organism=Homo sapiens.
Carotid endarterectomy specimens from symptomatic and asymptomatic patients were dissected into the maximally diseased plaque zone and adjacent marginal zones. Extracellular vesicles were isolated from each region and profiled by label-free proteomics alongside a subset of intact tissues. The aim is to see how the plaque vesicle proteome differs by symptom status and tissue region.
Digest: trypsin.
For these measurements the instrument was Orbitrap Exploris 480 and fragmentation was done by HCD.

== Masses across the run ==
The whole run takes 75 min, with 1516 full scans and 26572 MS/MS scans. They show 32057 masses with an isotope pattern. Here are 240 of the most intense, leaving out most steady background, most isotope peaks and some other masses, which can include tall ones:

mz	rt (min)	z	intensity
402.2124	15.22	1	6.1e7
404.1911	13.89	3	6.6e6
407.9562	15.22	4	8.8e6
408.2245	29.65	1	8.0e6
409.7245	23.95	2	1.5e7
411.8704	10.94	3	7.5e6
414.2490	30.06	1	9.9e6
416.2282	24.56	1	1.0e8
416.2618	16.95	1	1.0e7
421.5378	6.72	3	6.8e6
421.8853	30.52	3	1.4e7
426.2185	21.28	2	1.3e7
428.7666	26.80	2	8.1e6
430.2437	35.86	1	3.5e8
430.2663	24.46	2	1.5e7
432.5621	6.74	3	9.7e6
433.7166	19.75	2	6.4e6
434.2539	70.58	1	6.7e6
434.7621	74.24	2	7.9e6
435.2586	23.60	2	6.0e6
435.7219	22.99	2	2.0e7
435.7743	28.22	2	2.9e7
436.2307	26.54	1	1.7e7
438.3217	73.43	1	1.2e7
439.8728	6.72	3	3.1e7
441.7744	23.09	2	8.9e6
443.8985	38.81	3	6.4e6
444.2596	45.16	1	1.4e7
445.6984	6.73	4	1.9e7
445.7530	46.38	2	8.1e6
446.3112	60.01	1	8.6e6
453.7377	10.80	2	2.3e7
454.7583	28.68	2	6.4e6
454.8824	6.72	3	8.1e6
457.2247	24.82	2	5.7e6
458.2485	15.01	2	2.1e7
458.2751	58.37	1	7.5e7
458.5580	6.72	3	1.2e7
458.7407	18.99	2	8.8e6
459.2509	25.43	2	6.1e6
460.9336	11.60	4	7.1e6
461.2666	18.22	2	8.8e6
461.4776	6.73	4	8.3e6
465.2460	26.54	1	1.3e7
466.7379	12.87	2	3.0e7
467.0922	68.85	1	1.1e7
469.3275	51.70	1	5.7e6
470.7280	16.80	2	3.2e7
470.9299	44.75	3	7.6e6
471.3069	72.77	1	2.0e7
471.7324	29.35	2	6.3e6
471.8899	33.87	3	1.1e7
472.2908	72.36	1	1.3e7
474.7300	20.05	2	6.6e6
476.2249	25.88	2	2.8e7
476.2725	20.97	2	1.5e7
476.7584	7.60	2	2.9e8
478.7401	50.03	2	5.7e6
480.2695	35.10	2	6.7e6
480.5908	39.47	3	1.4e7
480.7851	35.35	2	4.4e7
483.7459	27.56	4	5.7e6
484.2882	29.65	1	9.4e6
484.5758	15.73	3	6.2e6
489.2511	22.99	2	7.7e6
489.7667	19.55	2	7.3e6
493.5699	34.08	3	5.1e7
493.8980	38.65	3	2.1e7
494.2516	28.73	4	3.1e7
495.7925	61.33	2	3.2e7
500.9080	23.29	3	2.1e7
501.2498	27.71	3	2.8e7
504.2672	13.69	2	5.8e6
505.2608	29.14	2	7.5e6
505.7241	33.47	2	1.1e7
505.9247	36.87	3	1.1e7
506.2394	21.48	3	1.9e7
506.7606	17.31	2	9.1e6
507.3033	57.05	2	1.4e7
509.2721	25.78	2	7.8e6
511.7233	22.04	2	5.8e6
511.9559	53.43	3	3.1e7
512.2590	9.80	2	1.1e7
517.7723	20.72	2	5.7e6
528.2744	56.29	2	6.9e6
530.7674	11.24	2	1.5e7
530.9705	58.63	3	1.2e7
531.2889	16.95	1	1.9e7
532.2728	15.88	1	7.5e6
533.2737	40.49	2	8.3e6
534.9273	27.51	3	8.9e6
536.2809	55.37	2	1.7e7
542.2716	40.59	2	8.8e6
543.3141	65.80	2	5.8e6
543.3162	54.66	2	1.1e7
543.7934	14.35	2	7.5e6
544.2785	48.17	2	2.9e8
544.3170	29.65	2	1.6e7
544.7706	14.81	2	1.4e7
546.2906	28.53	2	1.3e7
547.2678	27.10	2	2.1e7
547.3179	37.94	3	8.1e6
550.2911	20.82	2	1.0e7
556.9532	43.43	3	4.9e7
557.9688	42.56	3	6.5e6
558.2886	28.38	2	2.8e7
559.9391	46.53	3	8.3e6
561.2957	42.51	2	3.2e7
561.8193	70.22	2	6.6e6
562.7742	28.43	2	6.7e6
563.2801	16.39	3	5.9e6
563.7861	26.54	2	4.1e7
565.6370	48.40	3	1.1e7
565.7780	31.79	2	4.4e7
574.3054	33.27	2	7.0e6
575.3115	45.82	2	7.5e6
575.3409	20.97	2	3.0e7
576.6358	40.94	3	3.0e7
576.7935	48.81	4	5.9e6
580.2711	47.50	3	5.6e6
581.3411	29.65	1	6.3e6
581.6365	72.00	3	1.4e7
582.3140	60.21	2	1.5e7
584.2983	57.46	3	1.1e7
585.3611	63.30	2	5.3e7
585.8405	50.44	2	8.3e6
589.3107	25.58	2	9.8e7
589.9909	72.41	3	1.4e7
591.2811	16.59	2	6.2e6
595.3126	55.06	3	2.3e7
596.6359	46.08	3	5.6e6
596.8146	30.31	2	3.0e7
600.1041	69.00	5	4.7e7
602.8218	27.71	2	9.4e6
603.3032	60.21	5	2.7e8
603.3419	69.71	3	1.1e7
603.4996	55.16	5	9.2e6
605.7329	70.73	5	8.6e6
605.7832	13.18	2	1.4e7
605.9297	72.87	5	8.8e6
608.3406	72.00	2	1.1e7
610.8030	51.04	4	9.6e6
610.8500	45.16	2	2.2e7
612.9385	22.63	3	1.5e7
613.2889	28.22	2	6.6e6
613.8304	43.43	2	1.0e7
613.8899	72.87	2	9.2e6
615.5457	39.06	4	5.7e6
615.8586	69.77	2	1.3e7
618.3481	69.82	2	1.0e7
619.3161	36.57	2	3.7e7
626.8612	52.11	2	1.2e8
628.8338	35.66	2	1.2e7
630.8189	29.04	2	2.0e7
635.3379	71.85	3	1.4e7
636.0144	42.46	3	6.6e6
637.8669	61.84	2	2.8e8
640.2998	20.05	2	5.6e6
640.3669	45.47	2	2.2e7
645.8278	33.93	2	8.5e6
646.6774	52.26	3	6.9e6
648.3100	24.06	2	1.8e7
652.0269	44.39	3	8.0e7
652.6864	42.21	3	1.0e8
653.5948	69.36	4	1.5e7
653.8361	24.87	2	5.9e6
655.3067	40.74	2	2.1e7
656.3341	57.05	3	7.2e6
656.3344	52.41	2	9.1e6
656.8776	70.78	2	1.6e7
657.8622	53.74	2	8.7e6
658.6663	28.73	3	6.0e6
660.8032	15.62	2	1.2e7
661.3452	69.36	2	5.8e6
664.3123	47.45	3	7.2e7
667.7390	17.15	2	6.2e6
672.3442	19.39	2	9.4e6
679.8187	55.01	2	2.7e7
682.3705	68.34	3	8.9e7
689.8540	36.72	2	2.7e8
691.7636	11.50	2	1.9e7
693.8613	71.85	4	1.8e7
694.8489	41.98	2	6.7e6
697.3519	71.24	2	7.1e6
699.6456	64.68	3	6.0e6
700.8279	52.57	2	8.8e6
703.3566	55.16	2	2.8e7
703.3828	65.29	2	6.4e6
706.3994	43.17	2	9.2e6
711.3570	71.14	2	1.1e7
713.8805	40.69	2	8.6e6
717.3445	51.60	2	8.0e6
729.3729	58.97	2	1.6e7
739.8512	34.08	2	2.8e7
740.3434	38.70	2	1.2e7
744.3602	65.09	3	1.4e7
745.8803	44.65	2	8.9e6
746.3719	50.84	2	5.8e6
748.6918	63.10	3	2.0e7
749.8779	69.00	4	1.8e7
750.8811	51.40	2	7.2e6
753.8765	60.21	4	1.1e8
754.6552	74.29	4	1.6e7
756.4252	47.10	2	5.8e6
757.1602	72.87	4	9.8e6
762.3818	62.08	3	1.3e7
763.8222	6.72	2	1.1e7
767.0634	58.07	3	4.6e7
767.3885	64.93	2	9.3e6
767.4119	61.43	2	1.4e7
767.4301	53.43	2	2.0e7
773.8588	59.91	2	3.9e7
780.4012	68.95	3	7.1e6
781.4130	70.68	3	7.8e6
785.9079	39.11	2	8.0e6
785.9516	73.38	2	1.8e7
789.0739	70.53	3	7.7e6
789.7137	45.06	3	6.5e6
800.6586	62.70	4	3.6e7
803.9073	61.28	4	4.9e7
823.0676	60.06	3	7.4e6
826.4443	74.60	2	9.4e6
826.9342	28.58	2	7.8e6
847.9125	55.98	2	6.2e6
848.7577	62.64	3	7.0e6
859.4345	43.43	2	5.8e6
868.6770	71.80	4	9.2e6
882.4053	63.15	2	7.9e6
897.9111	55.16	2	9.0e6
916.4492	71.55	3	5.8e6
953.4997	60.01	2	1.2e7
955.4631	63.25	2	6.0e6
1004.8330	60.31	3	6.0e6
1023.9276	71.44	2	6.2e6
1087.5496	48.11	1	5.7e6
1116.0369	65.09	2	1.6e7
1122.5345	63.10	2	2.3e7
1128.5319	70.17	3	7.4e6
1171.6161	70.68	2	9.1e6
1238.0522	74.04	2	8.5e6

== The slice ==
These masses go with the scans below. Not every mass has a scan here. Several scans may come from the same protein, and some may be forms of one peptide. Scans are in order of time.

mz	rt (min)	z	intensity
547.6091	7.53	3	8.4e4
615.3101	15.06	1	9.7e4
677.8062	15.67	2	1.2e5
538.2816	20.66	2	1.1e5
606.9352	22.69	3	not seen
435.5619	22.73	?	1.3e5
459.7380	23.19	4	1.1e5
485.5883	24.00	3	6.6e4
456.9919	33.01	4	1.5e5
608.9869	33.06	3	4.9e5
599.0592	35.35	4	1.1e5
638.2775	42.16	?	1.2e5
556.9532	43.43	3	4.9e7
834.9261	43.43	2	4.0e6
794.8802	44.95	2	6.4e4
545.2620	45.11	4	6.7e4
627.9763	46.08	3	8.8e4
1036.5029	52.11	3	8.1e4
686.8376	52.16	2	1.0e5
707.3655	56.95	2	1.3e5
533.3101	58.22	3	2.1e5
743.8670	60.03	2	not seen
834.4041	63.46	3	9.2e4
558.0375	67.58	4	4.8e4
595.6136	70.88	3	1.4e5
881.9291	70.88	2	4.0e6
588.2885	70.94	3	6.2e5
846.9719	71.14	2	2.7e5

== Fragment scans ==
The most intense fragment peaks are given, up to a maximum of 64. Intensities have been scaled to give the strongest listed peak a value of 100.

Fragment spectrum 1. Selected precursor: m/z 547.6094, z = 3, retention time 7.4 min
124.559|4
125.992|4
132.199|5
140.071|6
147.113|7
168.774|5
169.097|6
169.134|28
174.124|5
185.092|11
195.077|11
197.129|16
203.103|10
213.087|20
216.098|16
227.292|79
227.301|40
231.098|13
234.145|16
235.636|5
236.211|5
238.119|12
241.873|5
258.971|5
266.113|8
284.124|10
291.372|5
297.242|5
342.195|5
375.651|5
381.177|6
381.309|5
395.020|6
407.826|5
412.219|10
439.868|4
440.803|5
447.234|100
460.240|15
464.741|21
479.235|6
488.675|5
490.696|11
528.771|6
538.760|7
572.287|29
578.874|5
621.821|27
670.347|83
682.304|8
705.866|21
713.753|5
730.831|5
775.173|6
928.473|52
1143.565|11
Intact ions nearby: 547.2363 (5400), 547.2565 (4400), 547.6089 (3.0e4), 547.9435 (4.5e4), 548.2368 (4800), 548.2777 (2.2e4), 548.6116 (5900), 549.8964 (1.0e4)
Explained peaks: y1 +K 147.113, y2 +S 234.145, y4 +PE 460.240, y8 928.473, y8++ 464.741, y9++ +Q 528.771, y10 +S 1143.565, y10++ 572.287, y11++ +V 621.821, y12++ +P 670.347, y12+++ 447.234, y13++ +A 705.866, b2 +ET 231.098, b2-H2O 213.087, b3-H2O 284.124, b4-H2O 381.177, a2 203.103, AP internal 169.097, PV-CO internal 169.134, PV internal 197.129, SQ internal 216.098, PVSQ internal 412.219
Shortlist:
  ETAPVSQPENKPESK, 99%

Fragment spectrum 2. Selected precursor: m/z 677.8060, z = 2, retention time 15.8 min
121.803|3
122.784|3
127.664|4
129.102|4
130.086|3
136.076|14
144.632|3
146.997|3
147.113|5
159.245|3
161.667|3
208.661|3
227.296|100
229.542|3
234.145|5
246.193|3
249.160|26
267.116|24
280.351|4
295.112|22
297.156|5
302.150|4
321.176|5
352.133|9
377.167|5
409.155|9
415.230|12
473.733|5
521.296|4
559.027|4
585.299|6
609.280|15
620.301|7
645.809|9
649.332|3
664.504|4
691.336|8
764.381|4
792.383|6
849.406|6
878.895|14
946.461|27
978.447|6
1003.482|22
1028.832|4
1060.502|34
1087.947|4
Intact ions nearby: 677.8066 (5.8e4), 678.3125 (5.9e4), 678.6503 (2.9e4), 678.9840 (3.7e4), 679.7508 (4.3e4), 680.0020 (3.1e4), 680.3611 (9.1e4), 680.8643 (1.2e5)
Explained peaks: y4 377.167, y6 +SR 620.301, y7 +A 691.336, y8 +T 792.383, y9 +G 849.406, y10 +P 946.461, y10++ 473.733, y11 +G 1003.482, y12 +G 1060.502, b2 +M[Oxidation]F 295.112, b3 +G 352.133, b4 +G 409.155, b10 978.447, a2 267.116, parent-CH4SO++ 645.809
Shortlist:
  M[Oxidation]FGGPGTASRPSSS, 99%

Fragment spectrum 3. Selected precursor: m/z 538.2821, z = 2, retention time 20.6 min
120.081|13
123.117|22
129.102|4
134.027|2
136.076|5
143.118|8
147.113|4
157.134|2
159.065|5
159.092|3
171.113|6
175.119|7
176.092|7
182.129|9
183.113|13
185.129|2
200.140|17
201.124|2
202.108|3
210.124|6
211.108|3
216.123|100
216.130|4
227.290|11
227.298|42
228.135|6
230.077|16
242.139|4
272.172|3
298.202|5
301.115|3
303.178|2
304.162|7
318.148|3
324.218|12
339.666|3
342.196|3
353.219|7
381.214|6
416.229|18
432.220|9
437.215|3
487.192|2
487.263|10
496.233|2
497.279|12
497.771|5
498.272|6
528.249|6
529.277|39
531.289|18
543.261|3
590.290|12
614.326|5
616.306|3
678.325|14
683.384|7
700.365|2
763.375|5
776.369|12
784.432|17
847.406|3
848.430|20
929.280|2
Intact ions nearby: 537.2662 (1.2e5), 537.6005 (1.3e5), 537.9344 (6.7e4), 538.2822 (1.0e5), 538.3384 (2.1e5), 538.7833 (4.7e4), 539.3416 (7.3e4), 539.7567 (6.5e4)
Explained peaks: y1 +R 175.119, y2 +E 304.162, y3 +Q 432.220, y4 +V 531.289, y5 +M[Oxidation] 678.325, y5++ 339.666, y7 +GL 848.430, b2 +QV 228.135, y5-CH4SO 614.326, y7-CH4SO 784.432, b2-H2O 210.124, b2-NH3 211.108, b4-NH3 381.214, b5-NH3 528.249, a2 200.140, parent-H2O++ 529.277, GLM[Oxidation] internal 318.148
Shortlist:
  QVGLM[Oxidation]VQER, 99%
Likely co-fragmented peptide: DGGAWGTEQR [z=2] - b3 230.077, b4 301.115, y2 303.178, b5 487.192, y5 590.290, y6 776.369, y7 847.406

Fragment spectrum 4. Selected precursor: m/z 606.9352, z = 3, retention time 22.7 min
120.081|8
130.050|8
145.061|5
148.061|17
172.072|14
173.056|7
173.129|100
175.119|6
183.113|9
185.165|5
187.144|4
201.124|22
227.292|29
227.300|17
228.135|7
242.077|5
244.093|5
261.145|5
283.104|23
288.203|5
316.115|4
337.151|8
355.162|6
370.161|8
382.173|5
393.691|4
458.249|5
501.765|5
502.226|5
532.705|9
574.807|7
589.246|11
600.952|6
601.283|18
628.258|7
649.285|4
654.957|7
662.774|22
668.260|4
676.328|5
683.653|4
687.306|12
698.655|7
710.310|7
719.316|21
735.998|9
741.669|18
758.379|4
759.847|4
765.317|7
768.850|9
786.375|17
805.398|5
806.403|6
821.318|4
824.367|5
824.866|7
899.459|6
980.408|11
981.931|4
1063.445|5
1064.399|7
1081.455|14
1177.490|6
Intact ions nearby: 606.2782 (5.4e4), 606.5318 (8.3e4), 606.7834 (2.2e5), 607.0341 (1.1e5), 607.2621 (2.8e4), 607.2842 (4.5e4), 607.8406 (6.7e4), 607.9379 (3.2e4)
Explained peaks: no ion series assigned
Shortlist: unknown

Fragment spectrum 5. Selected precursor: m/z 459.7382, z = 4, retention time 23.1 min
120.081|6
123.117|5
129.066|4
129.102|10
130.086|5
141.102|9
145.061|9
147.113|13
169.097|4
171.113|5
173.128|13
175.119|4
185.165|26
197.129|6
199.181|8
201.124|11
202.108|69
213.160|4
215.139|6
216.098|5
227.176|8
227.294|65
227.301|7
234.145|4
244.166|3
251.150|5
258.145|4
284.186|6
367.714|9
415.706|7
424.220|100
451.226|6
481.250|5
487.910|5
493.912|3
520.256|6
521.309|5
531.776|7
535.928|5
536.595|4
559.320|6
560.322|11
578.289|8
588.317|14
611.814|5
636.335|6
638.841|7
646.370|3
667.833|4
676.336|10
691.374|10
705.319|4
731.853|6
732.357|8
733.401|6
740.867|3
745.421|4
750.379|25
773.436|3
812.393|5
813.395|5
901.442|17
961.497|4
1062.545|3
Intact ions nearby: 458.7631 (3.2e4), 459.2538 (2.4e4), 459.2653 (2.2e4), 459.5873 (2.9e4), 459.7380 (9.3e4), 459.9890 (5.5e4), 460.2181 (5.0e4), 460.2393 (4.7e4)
Explained peaks: y1 +K 147.113, y5 705.319, y7 +PV 901.442, y7++ 451.226, y10++ +ALH 611.814, y11++ +E 676.336, y12+++ +Q 493.912, y14++ +GS 812.393, b2 +VL 213.160, y1-H2O 129.102, y1-NH3 130.086, y2-H2O 258.145, y12-NH3++ 731.853, a2 185.165, y12-NH3++ 13C 732.357
Shortlist:
  VLGSQEALHPVHYEEK, 90%

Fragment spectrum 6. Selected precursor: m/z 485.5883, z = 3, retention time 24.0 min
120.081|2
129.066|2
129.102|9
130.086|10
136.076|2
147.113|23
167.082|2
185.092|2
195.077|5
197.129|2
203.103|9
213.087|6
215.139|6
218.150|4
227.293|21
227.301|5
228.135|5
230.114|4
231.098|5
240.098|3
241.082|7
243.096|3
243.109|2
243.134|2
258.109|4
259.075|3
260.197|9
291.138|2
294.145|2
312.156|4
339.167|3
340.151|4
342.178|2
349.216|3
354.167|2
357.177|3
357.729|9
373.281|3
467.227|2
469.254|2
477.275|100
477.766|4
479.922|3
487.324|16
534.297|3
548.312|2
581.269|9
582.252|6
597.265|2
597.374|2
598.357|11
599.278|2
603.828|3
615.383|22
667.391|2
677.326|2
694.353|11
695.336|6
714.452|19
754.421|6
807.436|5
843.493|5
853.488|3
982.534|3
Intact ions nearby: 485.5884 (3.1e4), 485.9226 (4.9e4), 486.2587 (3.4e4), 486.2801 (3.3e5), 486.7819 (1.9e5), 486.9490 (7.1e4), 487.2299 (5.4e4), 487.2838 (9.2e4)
Explained peaks: y1 +K 147.113, y6 667.391, y7 +S 754.421, y8 +V 853.488, y9 +E 982.534, y10++ +L 548.312, b2 +TE 231.098, y1-H2O 129.102, y1-NH3 130.086, y11-H2O++ 603.828, b2-H2O 213.087, a2 203.103
Shortlist:
  TEELEVSNGHLVK, 98%
Likely co-fragmented peptide: QEVQNLIK [z=2] - b2 258.109, y2 260.197, b3 357.177, y3 373.281, y4 487.324, b5 599.278, y5 615.383, y6 714.452, y7 843.493

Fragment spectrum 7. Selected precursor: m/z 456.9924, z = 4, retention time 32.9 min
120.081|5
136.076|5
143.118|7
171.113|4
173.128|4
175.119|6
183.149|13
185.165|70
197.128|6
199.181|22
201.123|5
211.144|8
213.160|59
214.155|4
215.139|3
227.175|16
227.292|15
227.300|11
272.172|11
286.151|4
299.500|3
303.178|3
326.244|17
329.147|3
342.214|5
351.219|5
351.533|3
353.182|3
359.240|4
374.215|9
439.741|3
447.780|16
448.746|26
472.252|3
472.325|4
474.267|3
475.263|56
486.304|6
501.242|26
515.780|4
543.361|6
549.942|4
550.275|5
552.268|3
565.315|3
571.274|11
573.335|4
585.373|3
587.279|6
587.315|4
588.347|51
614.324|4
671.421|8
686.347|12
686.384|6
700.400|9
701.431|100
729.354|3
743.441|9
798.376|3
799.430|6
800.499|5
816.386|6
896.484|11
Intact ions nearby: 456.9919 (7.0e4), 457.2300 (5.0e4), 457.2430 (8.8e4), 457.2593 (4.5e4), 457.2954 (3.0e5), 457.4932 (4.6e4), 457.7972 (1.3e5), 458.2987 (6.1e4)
Explained peaks: y4 472.252, y5 +D 587.279, y6 +V 686.347, y7 +L 799.430, y8 +P 896.484, y8++ 448.746, y8+++ 299.500, b2 +RE 286.151, b4 +TN 501.242, b5 +L 614.324, b6 +D 729.354, b7 +S 816.386, y8-H2O++ 439.741, b7-H2O 798.376
Shortlist:
  RETNLDSLPLVDTHSK, 99%

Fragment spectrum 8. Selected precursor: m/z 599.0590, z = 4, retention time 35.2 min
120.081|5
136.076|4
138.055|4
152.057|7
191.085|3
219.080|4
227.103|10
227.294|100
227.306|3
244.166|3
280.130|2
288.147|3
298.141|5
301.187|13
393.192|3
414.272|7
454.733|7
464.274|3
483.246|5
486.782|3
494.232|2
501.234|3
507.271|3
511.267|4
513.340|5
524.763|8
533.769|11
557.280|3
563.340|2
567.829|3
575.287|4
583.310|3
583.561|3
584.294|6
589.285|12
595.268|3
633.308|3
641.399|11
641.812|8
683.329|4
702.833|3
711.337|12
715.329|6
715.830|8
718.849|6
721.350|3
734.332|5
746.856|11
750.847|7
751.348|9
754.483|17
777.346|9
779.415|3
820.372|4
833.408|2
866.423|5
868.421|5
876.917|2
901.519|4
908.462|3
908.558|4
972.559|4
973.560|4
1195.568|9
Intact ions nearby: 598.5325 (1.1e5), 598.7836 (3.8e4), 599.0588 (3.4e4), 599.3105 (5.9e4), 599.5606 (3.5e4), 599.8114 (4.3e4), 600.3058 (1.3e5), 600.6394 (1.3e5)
Explained peaks: y2 +PK 244.166, y3 +G 301.187, y4 +L 414.272, y5 +V 513.340, y6 +Q 641.399, y7 +L 754.483, y8 +M[Oxidation] 901.519, y9 +A 972.559, y9++ 486.782, b4 464.274, b5 +V 563.340, b7 +SE 779.415, b8 +E 908.462, b8++ 454.733, b9++ +G 483.246, b10++ +T 533.769, b11 +E 1195.568, b13++ +PE 711.337, b14++ +A 746.856, b15++ +M[Oxidation] 820.372, b16++ +L 876.917, y9-CH4SO 908.558, b10-H2O++ 524.763, b11-H2O++ 589.285, PEA-H2O internal 280.130, PEA internal 298.141, y9 13C 973.560
Shortlist:
  ARVHVSEEGTEPEAM[Oxidation]LQVLGPK, 99%

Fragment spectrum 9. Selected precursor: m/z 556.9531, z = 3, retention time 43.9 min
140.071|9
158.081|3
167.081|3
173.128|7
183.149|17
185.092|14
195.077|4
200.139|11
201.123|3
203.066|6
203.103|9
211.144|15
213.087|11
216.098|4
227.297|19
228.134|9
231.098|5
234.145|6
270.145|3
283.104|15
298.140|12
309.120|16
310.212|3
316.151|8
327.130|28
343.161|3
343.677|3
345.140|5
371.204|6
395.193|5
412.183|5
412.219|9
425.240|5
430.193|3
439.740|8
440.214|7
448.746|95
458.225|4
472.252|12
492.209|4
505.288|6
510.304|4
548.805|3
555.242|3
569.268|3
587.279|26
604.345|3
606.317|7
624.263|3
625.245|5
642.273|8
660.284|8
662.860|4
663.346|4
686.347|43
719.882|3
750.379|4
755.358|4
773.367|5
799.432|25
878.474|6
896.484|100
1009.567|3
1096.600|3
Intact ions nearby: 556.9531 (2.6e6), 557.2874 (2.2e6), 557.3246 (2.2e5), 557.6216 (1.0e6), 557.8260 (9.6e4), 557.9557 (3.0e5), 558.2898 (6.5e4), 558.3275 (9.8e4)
Compared with scan 7, the neutral mass is about 156.10 Da lighter. Recurring here: scan 7's y4, y5, y6, y7, y8 and y8++. Shifted by that mass: scan 7's b4 to 345.140 (b3 here), b5 to 458.225 (b4 here), b7 to 660.284 (b6 here).
Explained peaks: y2 +SK 234.145, y3 +H 371.204, y4 +T 472.252, y5 +D 587.279, y6 +V 686.347, y6++ 343.677, y7 +L 799.432, y8 +P 896.484, y8++ 448.746, y9 +L 1009.567, y9++ 505.288, y10 +S 1096.600, y10++ 548.805, y11++ +D 606.317, y12++ +L 662.860, y13++ +N 719.882, b2 +ET 231.098, b3 +N 345.140, b4 +L 458.225, b6 +DS 660.284, b7 +L 773.367, y5-H2O 569.268, y8-H2O 878.474, y8-H2O++ 439.740, b2-H2O 213.087, b3-H2O 327.130, b4-H2O 440.214, b5-H2O 555.242, b6-H2O 642.273, b7-H2O 755.358, a2 203.103, SL-CO internal 173.128, LP-CO internal 183.149, NL-CO internal 200.139, SL internal 201.123, DS internal 203.066, LP internal 211.144, TN internal 216.098, NL internal 228.134, LDS-H2O internal 298.140, PLV internal 310.212, LDS internal 316.151, NLD internal 343.161, PLVD internal 425.240, NLDS internal 430.193, PLVDTH internal 663.346
Shortlist:
  ETNLDSLPLVDTHSK, 99%

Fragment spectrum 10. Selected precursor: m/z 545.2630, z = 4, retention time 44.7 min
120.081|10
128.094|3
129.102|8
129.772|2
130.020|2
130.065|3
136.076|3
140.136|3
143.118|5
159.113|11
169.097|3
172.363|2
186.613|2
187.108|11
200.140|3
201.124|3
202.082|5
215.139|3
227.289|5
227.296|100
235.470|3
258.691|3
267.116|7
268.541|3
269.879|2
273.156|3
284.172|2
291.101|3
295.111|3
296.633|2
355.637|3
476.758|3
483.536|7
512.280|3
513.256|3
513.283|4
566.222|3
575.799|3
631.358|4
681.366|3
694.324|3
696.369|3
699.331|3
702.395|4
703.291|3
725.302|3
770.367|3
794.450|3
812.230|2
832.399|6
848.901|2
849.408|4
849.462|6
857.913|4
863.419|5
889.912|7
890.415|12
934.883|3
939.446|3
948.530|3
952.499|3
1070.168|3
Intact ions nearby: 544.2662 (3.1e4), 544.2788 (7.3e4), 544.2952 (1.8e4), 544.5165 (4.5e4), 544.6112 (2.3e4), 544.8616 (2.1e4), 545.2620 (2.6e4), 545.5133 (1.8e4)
Explained peaks: y2 +HK 284.172, y5 +SLF 631.358, y6 +A 702.395, y7 +F 849.462, y8 +V 948.530, y14++ 832.399, y15++ +D 889.912, y16++ +V 939.446, b2 +VS 187.108, y1-H2O 129.102, y15-CH4SO++ 857.913, b2-H2O 169.097, a2 159.113, SGG internal 202.082, imm F 120.081, y15++ 13C 890.415
Shortlist:
  VSGGVDM[Oxidation]SSHQEVFASLFHK, 90%

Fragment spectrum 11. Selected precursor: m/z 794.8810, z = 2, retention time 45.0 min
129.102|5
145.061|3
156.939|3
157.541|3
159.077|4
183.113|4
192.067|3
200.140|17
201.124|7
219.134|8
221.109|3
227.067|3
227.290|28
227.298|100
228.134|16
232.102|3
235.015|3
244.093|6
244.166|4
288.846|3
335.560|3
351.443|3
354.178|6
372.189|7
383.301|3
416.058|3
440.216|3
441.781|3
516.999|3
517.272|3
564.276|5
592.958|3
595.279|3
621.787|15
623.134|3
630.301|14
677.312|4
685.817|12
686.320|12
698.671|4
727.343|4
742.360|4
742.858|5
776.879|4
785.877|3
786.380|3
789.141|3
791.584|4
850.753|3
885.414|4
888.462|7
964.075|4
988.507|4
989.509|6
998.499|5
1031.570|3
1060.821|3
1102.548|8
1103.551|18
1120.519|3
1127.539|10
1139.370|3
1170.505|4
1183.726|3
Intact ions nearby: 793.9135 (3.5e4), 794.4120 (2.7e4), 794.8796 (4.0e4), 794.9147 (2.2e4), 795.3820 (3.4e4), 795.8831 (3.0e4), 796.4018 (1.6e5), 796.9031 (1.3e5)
Explained peaks: y2 +LS 219.134, b2 +IS 201.124, b6 727.343, b8 +GT 885.414, b9 +L 998.499, b10 +E 1127.539, b10++ 564.276, b11++ +D 621.787, b12++ +Q 685.817, b13++ +L 742.360, b2-H2O 183.113, parent-H2O++ 785.877, b12++ 13C 686.320, b13++ 13C 742.858, parent-H2O++ 13C 786.380
Shortlist:
  ISIEM[Oxidation]HGTLEDQLS, 98%

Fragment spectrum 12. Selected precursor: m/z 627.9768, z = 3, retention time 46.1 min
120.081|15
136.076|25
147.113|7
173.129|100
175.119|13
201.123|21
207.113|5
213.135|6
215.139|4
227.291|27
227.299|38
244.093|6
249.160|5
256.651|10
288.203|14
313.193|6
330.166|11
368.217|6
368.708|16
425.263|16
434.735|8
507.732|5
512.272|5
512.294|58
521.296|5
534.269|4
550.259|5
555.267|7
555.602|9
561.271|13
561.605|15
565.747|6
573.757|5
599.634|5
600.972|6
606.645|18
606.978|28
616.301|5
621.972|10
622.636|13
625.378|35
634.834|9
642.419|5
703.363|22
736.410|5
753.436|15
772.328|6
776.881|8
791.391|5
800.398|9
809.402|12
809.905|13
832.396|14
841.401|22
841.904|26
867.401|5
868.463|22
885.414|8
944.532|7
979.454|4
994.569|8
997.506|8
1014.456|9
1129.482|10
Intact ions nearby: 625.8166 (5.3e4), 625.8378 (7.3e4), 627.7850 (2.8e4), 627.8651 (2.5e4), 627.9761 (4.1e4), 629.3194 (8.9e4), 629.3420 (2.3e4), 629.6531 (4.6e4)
Explained peaks: y1 +R 175.119, y2 +L 288.203, y3 +H 425.263, y3++ 213.135, y4 +S 512.294, y4++ 256.651, y5 +L 625.378, y5++ 313.193, y6 +Q 753.436, y7 +D 868.463, y7++ 434.735, y8 +E 997.506, y11++ +GTL 634.834, y12++ +H 703.363, y13++ +M[Oxidation] 776.881, y14++ +E 841.401, y14+++ 561.271, b2 +SI 201.123, b3 +E 330.166, b7 772.328, b8 +L 885.414, b9 +E 1014.456, b9++ 507.732, b10 +D 1129.482, y6-NH3 736.410, y6-H2O++ 368.217, y6-NH3++ 368.708, y14-CH4SO++ 809.402, y14-H2O++ 832.396, b5-CH4SO 550.259, b8-H2O 867.401, a2 173.129, parent-CH4SO+++ 606.645, parent-H2O+++ 621.972, TL internal 215.139, DQ internal 244.093, y14+++ 13C 561.605, parent-CH4SO+++ 13C 606.978, y14-CH4SO++ 13C 809.905, y14++ 13C 841.904
Shortlist:
  SIEM[Oxidation]HGTLEDQLSHLR, 99%

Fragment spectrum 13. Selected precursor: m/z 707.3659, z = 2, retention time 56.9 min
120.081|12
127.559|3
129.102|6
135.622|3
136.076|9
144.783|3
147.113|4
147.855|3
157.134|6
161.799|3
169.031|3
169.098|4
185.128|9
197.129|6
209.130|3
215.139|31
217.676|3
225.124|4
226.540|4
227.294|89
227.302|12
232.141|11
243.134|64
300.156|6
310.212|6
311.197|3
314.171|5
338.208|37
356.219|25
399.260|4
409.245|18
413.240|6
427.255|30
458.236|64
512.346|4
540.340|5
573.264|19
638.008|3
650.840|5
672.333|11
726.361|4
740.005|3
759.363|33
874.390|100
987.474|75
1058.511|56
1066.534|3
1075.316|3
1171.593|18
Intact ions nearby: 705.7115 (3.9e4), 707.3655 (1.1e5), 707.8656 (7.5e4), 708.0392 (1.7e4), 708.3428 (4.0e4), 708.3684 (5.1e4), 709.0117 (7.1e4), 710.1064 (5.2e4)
Explained peaks: y2 +GR 232.141, y4 +PE 458.236, y5 +D 573.264, y6 +V 672.333, y7 +S 759.363, y8 +D 874.390, y9 +L 987.474, y10 +A 1058.511, y11 +L 1171.593, b2 +EL 243.134, b3 +L 356.219, b4 +A 427.255, b5 +L 540.340, b2-H2O 225.124, b3-H2O 338.208, b4-H2O 409.245, a2 215.139, a4 399.260, a5 512.346, LA-CO internal 157.134, LA internal 185.128, ALD internal 300.156, LALD internal 413.240
Shortlist:
  ELLALDSVDPEGR, 99%

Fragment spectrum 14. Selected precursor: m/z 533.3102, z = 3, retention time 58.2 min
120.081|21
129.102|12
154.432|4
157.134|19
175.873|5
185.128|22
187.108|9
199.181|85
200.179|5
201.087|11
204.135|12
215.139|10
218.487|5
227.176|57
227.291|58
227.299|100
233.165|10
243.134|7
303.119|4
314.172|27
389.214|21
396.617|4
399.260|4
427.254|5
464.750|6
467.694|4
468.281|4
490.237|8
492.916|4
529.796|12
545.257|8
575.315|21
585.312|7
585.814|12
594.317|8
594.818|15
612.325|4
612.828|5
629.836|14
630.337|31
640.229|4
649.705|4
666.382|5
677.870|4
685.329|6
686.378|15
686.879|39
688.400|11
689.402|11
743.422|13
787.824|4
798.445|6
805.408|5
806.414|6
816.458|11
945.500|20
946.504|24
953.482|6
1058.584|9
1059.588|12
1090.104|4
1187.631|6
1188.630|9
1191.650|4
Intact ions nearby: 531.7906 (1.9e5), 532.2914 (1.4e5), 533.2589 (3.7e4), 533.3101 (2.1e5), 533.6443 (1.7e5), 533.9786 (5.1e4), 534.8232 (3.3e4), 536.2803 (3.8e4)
Explained peaks: y2 +GK 204.135, y4 +GQ 389.214, y5 +K[Carboxymethyl] 575.315, y6 +L 688.400, y7 +Q 816.458, y8 +E 945.500, y9 +L 1058.584, y9++ 529.796, y10 +E 1187.631, y10++ 594.317, y11++ +A 629.836, y12++ +L 686.378, b2 +IL 227.176, y1-H2O 129.102, y2-NH3 187.108, y10-H2O++ 585.312, y12-NH3++ 677.870, a2 199.181, LAE internal 314.172, LLAE internal 427.254
Shortlist:
  ILLAELEQLK[Carboxymethyl]GQGK, 75%

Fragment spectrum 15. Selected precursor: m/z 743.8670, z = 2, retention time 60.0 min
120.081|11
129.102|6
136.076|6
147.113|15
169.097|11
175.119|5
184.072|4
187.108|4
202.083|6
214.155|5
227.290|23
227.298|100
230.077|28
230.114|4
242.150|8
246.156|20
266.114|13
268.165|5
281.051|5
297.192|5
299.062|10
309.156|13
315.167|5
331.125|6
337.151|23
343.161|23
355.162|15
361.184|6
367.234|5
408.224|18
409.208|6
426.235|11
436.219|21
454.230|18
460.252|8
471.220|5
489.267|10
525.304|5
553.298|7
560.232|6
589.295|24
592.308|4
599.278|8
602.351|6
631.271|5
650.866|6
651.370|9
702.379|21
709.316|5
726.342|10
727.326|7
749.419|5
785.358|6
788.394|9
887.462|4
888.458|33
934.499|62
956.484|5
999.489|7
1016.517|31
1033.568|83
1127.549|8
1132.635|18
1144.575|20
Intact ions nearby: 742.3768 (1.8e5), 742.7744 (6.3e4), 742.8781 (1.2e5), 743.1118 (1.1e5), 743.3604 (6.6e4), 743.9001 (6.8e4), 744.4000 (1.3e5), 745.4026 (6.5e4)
Explained peaks: y1 +R 175.119, y2 +A 246.156, y3 +D 361.184, y4 +V 460.252, y5 +E 589.295, y6 +I 702.379, y7 +W 888.458, y8 +Q 1016.517, y9 +Q 1144.575, b2 +ND 230.077, b3 +L 343.161, b4 +Q 471.220, b5 +Q 599.278, b6 +W 785.358, y7-NH3++ 436.219, y8-NH3 999.489, y9-NH3 1127.549, a2 202.083, a3 315.167
Shortlist:
  NDLQQWIEVDAR, 99%

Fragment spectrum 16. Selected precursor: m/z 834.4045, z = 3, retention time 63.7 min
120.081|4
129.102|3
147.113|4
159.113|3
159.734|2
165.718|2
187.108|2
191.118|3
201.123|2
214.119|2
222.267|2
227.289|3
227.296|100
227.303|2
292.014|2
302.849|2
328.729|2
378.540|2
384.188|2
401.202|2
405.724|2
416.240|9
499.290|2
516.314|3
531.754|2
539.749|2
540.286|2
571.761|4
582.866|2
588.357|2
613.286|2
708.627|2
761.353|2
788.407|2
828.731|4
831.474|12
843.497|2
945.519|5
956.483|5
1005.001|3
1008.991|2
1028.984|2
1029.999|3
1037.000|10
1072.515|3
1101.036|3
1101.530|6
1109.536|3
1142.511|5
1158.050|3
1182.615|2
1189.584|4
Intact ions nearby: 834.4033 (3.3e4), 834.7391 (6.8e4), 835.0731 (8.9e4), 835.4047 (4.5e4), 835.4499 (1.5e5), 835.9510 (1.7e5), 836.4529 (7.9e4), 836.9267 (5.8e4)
Explained peaks: no ion series assigned
Shortlist: no peptide assigned

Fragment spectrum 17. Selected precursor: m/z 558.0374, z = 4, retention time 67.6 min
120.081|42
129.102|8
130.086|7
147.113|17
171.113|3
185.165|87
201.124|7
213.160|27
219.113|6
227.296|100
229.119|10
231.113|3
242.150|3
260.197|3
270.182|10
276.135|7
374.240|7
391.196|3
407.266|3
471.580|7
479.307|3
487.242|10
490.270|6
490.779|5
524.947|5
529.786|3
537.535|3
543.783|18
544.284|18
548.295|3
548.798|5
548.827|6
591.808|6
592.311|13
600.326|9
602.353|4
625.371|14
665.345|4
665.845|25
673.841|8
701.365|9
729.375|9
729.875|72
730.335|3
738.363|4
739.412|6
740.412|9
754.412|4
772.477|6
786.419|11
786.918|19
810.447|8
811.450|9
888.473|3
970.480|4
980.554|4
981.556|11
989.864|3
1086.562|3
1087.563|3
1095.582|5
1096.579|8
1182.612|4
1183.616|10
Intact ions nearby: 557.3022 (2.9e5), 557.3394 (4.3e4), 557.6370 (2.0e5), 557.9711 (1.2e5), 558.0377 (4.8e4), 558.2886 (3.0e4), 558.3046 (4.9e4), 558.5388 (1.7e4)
Explained peaks: y1 +K 147.113, y2 +L 260.197, y3 +F 407.266, y5 +FA 625.371, y6 +E 754.412, b2 +VL 213.160, b8++ 487.242, b9 +L 1086.562, b9++ 543.783, b10++ +L 600.326, b11++ +M[Oxidation] 673.841, b12++ +E 738.363, y1-H2O 129.102, y1-NH3 130.086, a2 185.165, imm F 120.081, b9++ 13C 544.284, b9 13C 1087.563
Shortlist:
  VLHEEHVELLM[Oxidation]EEFAFLK, 99%

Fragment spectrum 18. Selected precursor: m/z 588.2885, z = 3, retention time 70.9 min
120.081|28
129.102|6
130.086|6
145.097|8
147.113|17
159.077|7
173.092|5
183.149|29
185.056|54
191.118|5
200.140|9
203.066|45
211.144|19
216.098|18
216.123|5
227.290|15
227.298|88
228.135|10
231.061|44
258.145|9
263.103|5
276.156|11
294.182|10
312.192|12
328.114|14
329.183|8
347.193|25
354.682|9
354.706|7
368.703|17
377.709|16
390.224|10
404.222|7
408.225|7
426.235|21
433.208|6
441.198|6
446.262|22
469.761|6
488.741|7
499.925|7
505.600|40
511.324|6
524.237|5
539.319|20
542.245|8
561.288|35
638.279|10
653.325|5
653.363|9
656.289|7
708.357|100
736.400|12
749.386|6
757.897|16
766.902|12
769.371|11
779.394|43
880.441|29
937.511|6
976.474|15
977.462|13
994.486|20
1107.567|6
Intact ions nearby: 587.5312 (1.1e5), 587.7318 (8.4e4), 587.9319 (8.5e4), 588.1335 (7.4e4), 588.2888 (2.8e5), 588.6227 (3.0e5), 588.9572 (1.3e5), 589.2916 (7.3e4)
Explained peaks: y1 +K 147.113, y2 +E 276.156, y3 +A 347.193, y4 +V 446.262, y5 +D 561.288, y6 +F 708.357, y6++ 354.682, y7 +A 779.394, y8 +T 880.441, y9 +N 994.486, y10 +L 1107.567, y14++ 766.902, b2 +DD 231.061, b3 +P 328.114, b4 +L 441.198, b5 +T 542.245, b6 +N 656.289, b7 +L 769.371, y1-H2O 129.102, y1-NH3 130.086, y2-H2O 258.145, y3-H2O 329.183, y9-H2O 976.474, y9-NH3 977.462, y9-H2O++ 488.741, y12-NH3++ 653.325, y14-H2O++ 757.897, b5-H2O 524.237, b6-H2O 638.279, a2 203.066, TA-CO internal 145.097, TA internal 173.092, PL-CO internal 183.149, NL-CO internal 200.140, PL internal 211.144, TN internal 216.098, NL internal 228.135, FD internal 263.103, PLT-H2O internal 294.182, PLT internal 312.192, PLTN internal 426.235, AFDV internal 433.208, PLTNL internal 539.319, PLTNLN internal 653.363, imm F 120.081
Shortlist:
  DDPLTNLNTAFDVAEK, 99%

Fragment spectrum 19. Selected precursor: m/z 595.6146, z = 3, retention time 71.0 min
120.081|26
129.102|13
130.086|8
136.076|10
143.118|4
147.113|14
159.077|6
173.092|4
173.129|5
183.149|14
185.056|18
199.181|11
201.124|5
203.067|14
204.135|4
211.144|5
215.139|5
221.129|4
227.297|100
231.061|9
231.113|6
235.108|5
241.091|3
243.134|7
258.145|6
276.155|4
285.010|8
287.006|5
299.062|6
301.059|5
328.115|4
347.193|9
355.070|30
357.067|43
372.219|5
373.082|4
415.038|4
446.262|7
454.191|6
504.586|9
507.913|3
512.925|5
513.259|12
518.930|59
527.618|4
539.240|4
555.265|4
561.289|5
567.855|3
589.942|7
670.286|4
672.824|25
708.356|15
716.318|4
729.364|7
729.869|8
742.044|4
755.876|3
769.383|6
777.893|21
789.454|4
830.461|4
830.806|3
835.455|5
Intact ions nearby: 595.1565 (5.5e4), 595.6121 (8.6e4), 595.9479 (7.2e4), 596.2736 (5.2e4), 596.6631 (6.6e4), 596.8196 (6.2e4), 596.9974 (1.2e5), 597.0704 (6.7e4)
Explained peaks: no ion series assigned
Shortlist: not identified

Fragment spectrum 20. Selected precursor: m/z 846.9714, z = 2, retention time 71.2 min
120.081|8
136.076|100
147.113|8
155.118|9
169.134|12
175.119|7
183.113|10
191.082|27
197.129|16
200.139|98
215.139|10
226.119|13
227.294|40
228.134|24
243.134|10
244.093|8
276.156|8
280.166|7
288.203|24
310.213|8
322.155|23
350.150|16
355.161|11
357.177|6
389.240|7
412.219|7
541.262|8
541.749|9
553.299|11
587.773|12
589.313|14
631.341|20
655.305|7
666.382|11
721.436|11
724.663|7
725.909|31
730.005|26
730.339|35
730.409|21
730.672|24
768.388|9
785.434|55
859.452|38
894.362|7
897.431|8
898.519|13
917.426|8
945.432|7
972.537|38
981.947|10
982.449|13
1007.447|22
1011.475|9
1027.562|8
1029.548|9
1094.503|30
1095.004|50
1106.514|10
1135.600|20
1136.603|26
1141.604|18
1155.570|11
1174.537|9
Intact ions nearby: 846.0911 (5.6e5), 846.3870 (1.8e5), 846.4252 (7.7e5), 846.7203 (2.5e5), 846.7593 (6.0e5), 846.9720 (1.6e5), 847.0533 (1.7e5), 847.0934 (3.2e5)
Explained peaks: y1 +R 175.119, y5 589.313, y7 +PV 785.434, y8 +L 898.519, y9 +E 1027.562, y10 +N 1141.604, y13++ +PVL 725.909, b2 +EI 243.134, b6 666.382, y7-CH4SO 721.436, a2 215.139
Shortlist:
  EIPVLNELPVPM[Oxidation]VAR, 98%
Likely co-fragmented peptide: NIPTVNENLENYYLEVNQLEK [z=3] - y1 147.113, b2 228.134, y2 276.156, y3 389.240, y5 631.341, y6 730.409, b7 768.388, y7 859.452, y8 972.537, y9 1135.600

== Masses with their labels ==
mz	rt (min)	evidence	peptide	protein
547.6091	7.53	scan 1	ETAPVSQPENKPESK	BAG3
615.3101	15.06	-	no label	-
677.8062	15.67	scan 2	M[Oxidation]FGGPGTASRPSSS	VIM
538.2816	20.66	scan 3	QVGLM[Oxidation]VQER	ALDH7A1
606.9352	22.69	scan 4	no label	-
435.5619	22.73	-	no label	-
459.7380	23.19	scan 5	VLGSQEALHPVHYEEK	MAOA
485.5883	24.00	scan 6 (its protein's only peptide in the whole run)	TEELEVSNGHLVK	LRRFIP1 (rests on one peptide)
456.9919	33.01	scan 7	RETNLDSLPLVDTHSK	VIM
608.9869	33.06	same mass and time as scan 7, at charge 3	RETNLDSLPLVDTHSK	VIM
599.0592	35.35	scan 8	ARVHVSEEGTEPEAM[Oxidation]LQVLGPK	GSN
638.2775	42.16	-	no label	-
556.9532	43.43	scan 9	ETNLDSLPLVDTHSK	VIM
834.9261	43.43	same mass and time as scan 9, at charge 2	ETNLDSLPLVDTHSK	VIM
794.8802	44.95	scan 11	ISIEM[Oxidation]HGTLEDQLS	ACTN1
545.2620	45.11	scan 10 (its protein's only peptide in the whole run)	VSGGVDM[Oxidation]SSHQEVFASLFHK	INF2 (rests on one peptide)
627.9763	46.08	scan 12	SIEM[Oxidation]HGTLEDQLSHLR	ACTN1
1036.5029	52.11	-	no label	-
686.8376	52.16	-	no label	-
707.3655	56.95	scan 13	ELLALDSVDPEGR	BAG3
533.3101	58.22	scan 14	ILLAELEQLK[Carboxymethyl]GQGK (uncertain)	VIM, if the peptide is right
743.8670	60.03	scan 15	NDLQQWIEVDAR	CPXM2
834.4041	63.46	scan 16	no label	-
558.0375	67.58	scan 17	VLHEEHVELLM[Oxidation]EEFAFLK	BLVRA
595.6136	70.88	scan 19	no label	-
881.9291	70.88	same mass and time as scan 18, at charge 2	DDPLTNLNTAFDVAEK	ACTN1
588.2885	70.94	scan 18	DDPLTNLNTAFDVAEK	ACTN1
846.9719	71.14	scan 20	EIPVLNELPVPM[Oxidation]VAR	CPXM2

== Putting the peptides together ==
- Scans 1 and 13: 2 peptides of BAG family molecular chaperone regulator 3 (BAG3, O95817). These scans cover residues 310-324 and 461-473 of its 575 residues.
- Scans 2, 7 and 9: 3 peptides of Vimentin (VIM, P08670). These scans cover residues 14-27 and 424-439 of its 466 residues. Scan 14 may belong here too.
- Scans 11, 12 and 18: 3 peptides of Alpha-actinin-1 (ACTN1, P12814). These scans cover residues 199-214 and 656-672 of its 892 residues.
- Scans 15 and 20: 2 peptides of Inactive carboxypeptidase-like protein X2 (CPXM2, Q8N436). These scans cover residues 189-200 and 255-269 of its 756 residues.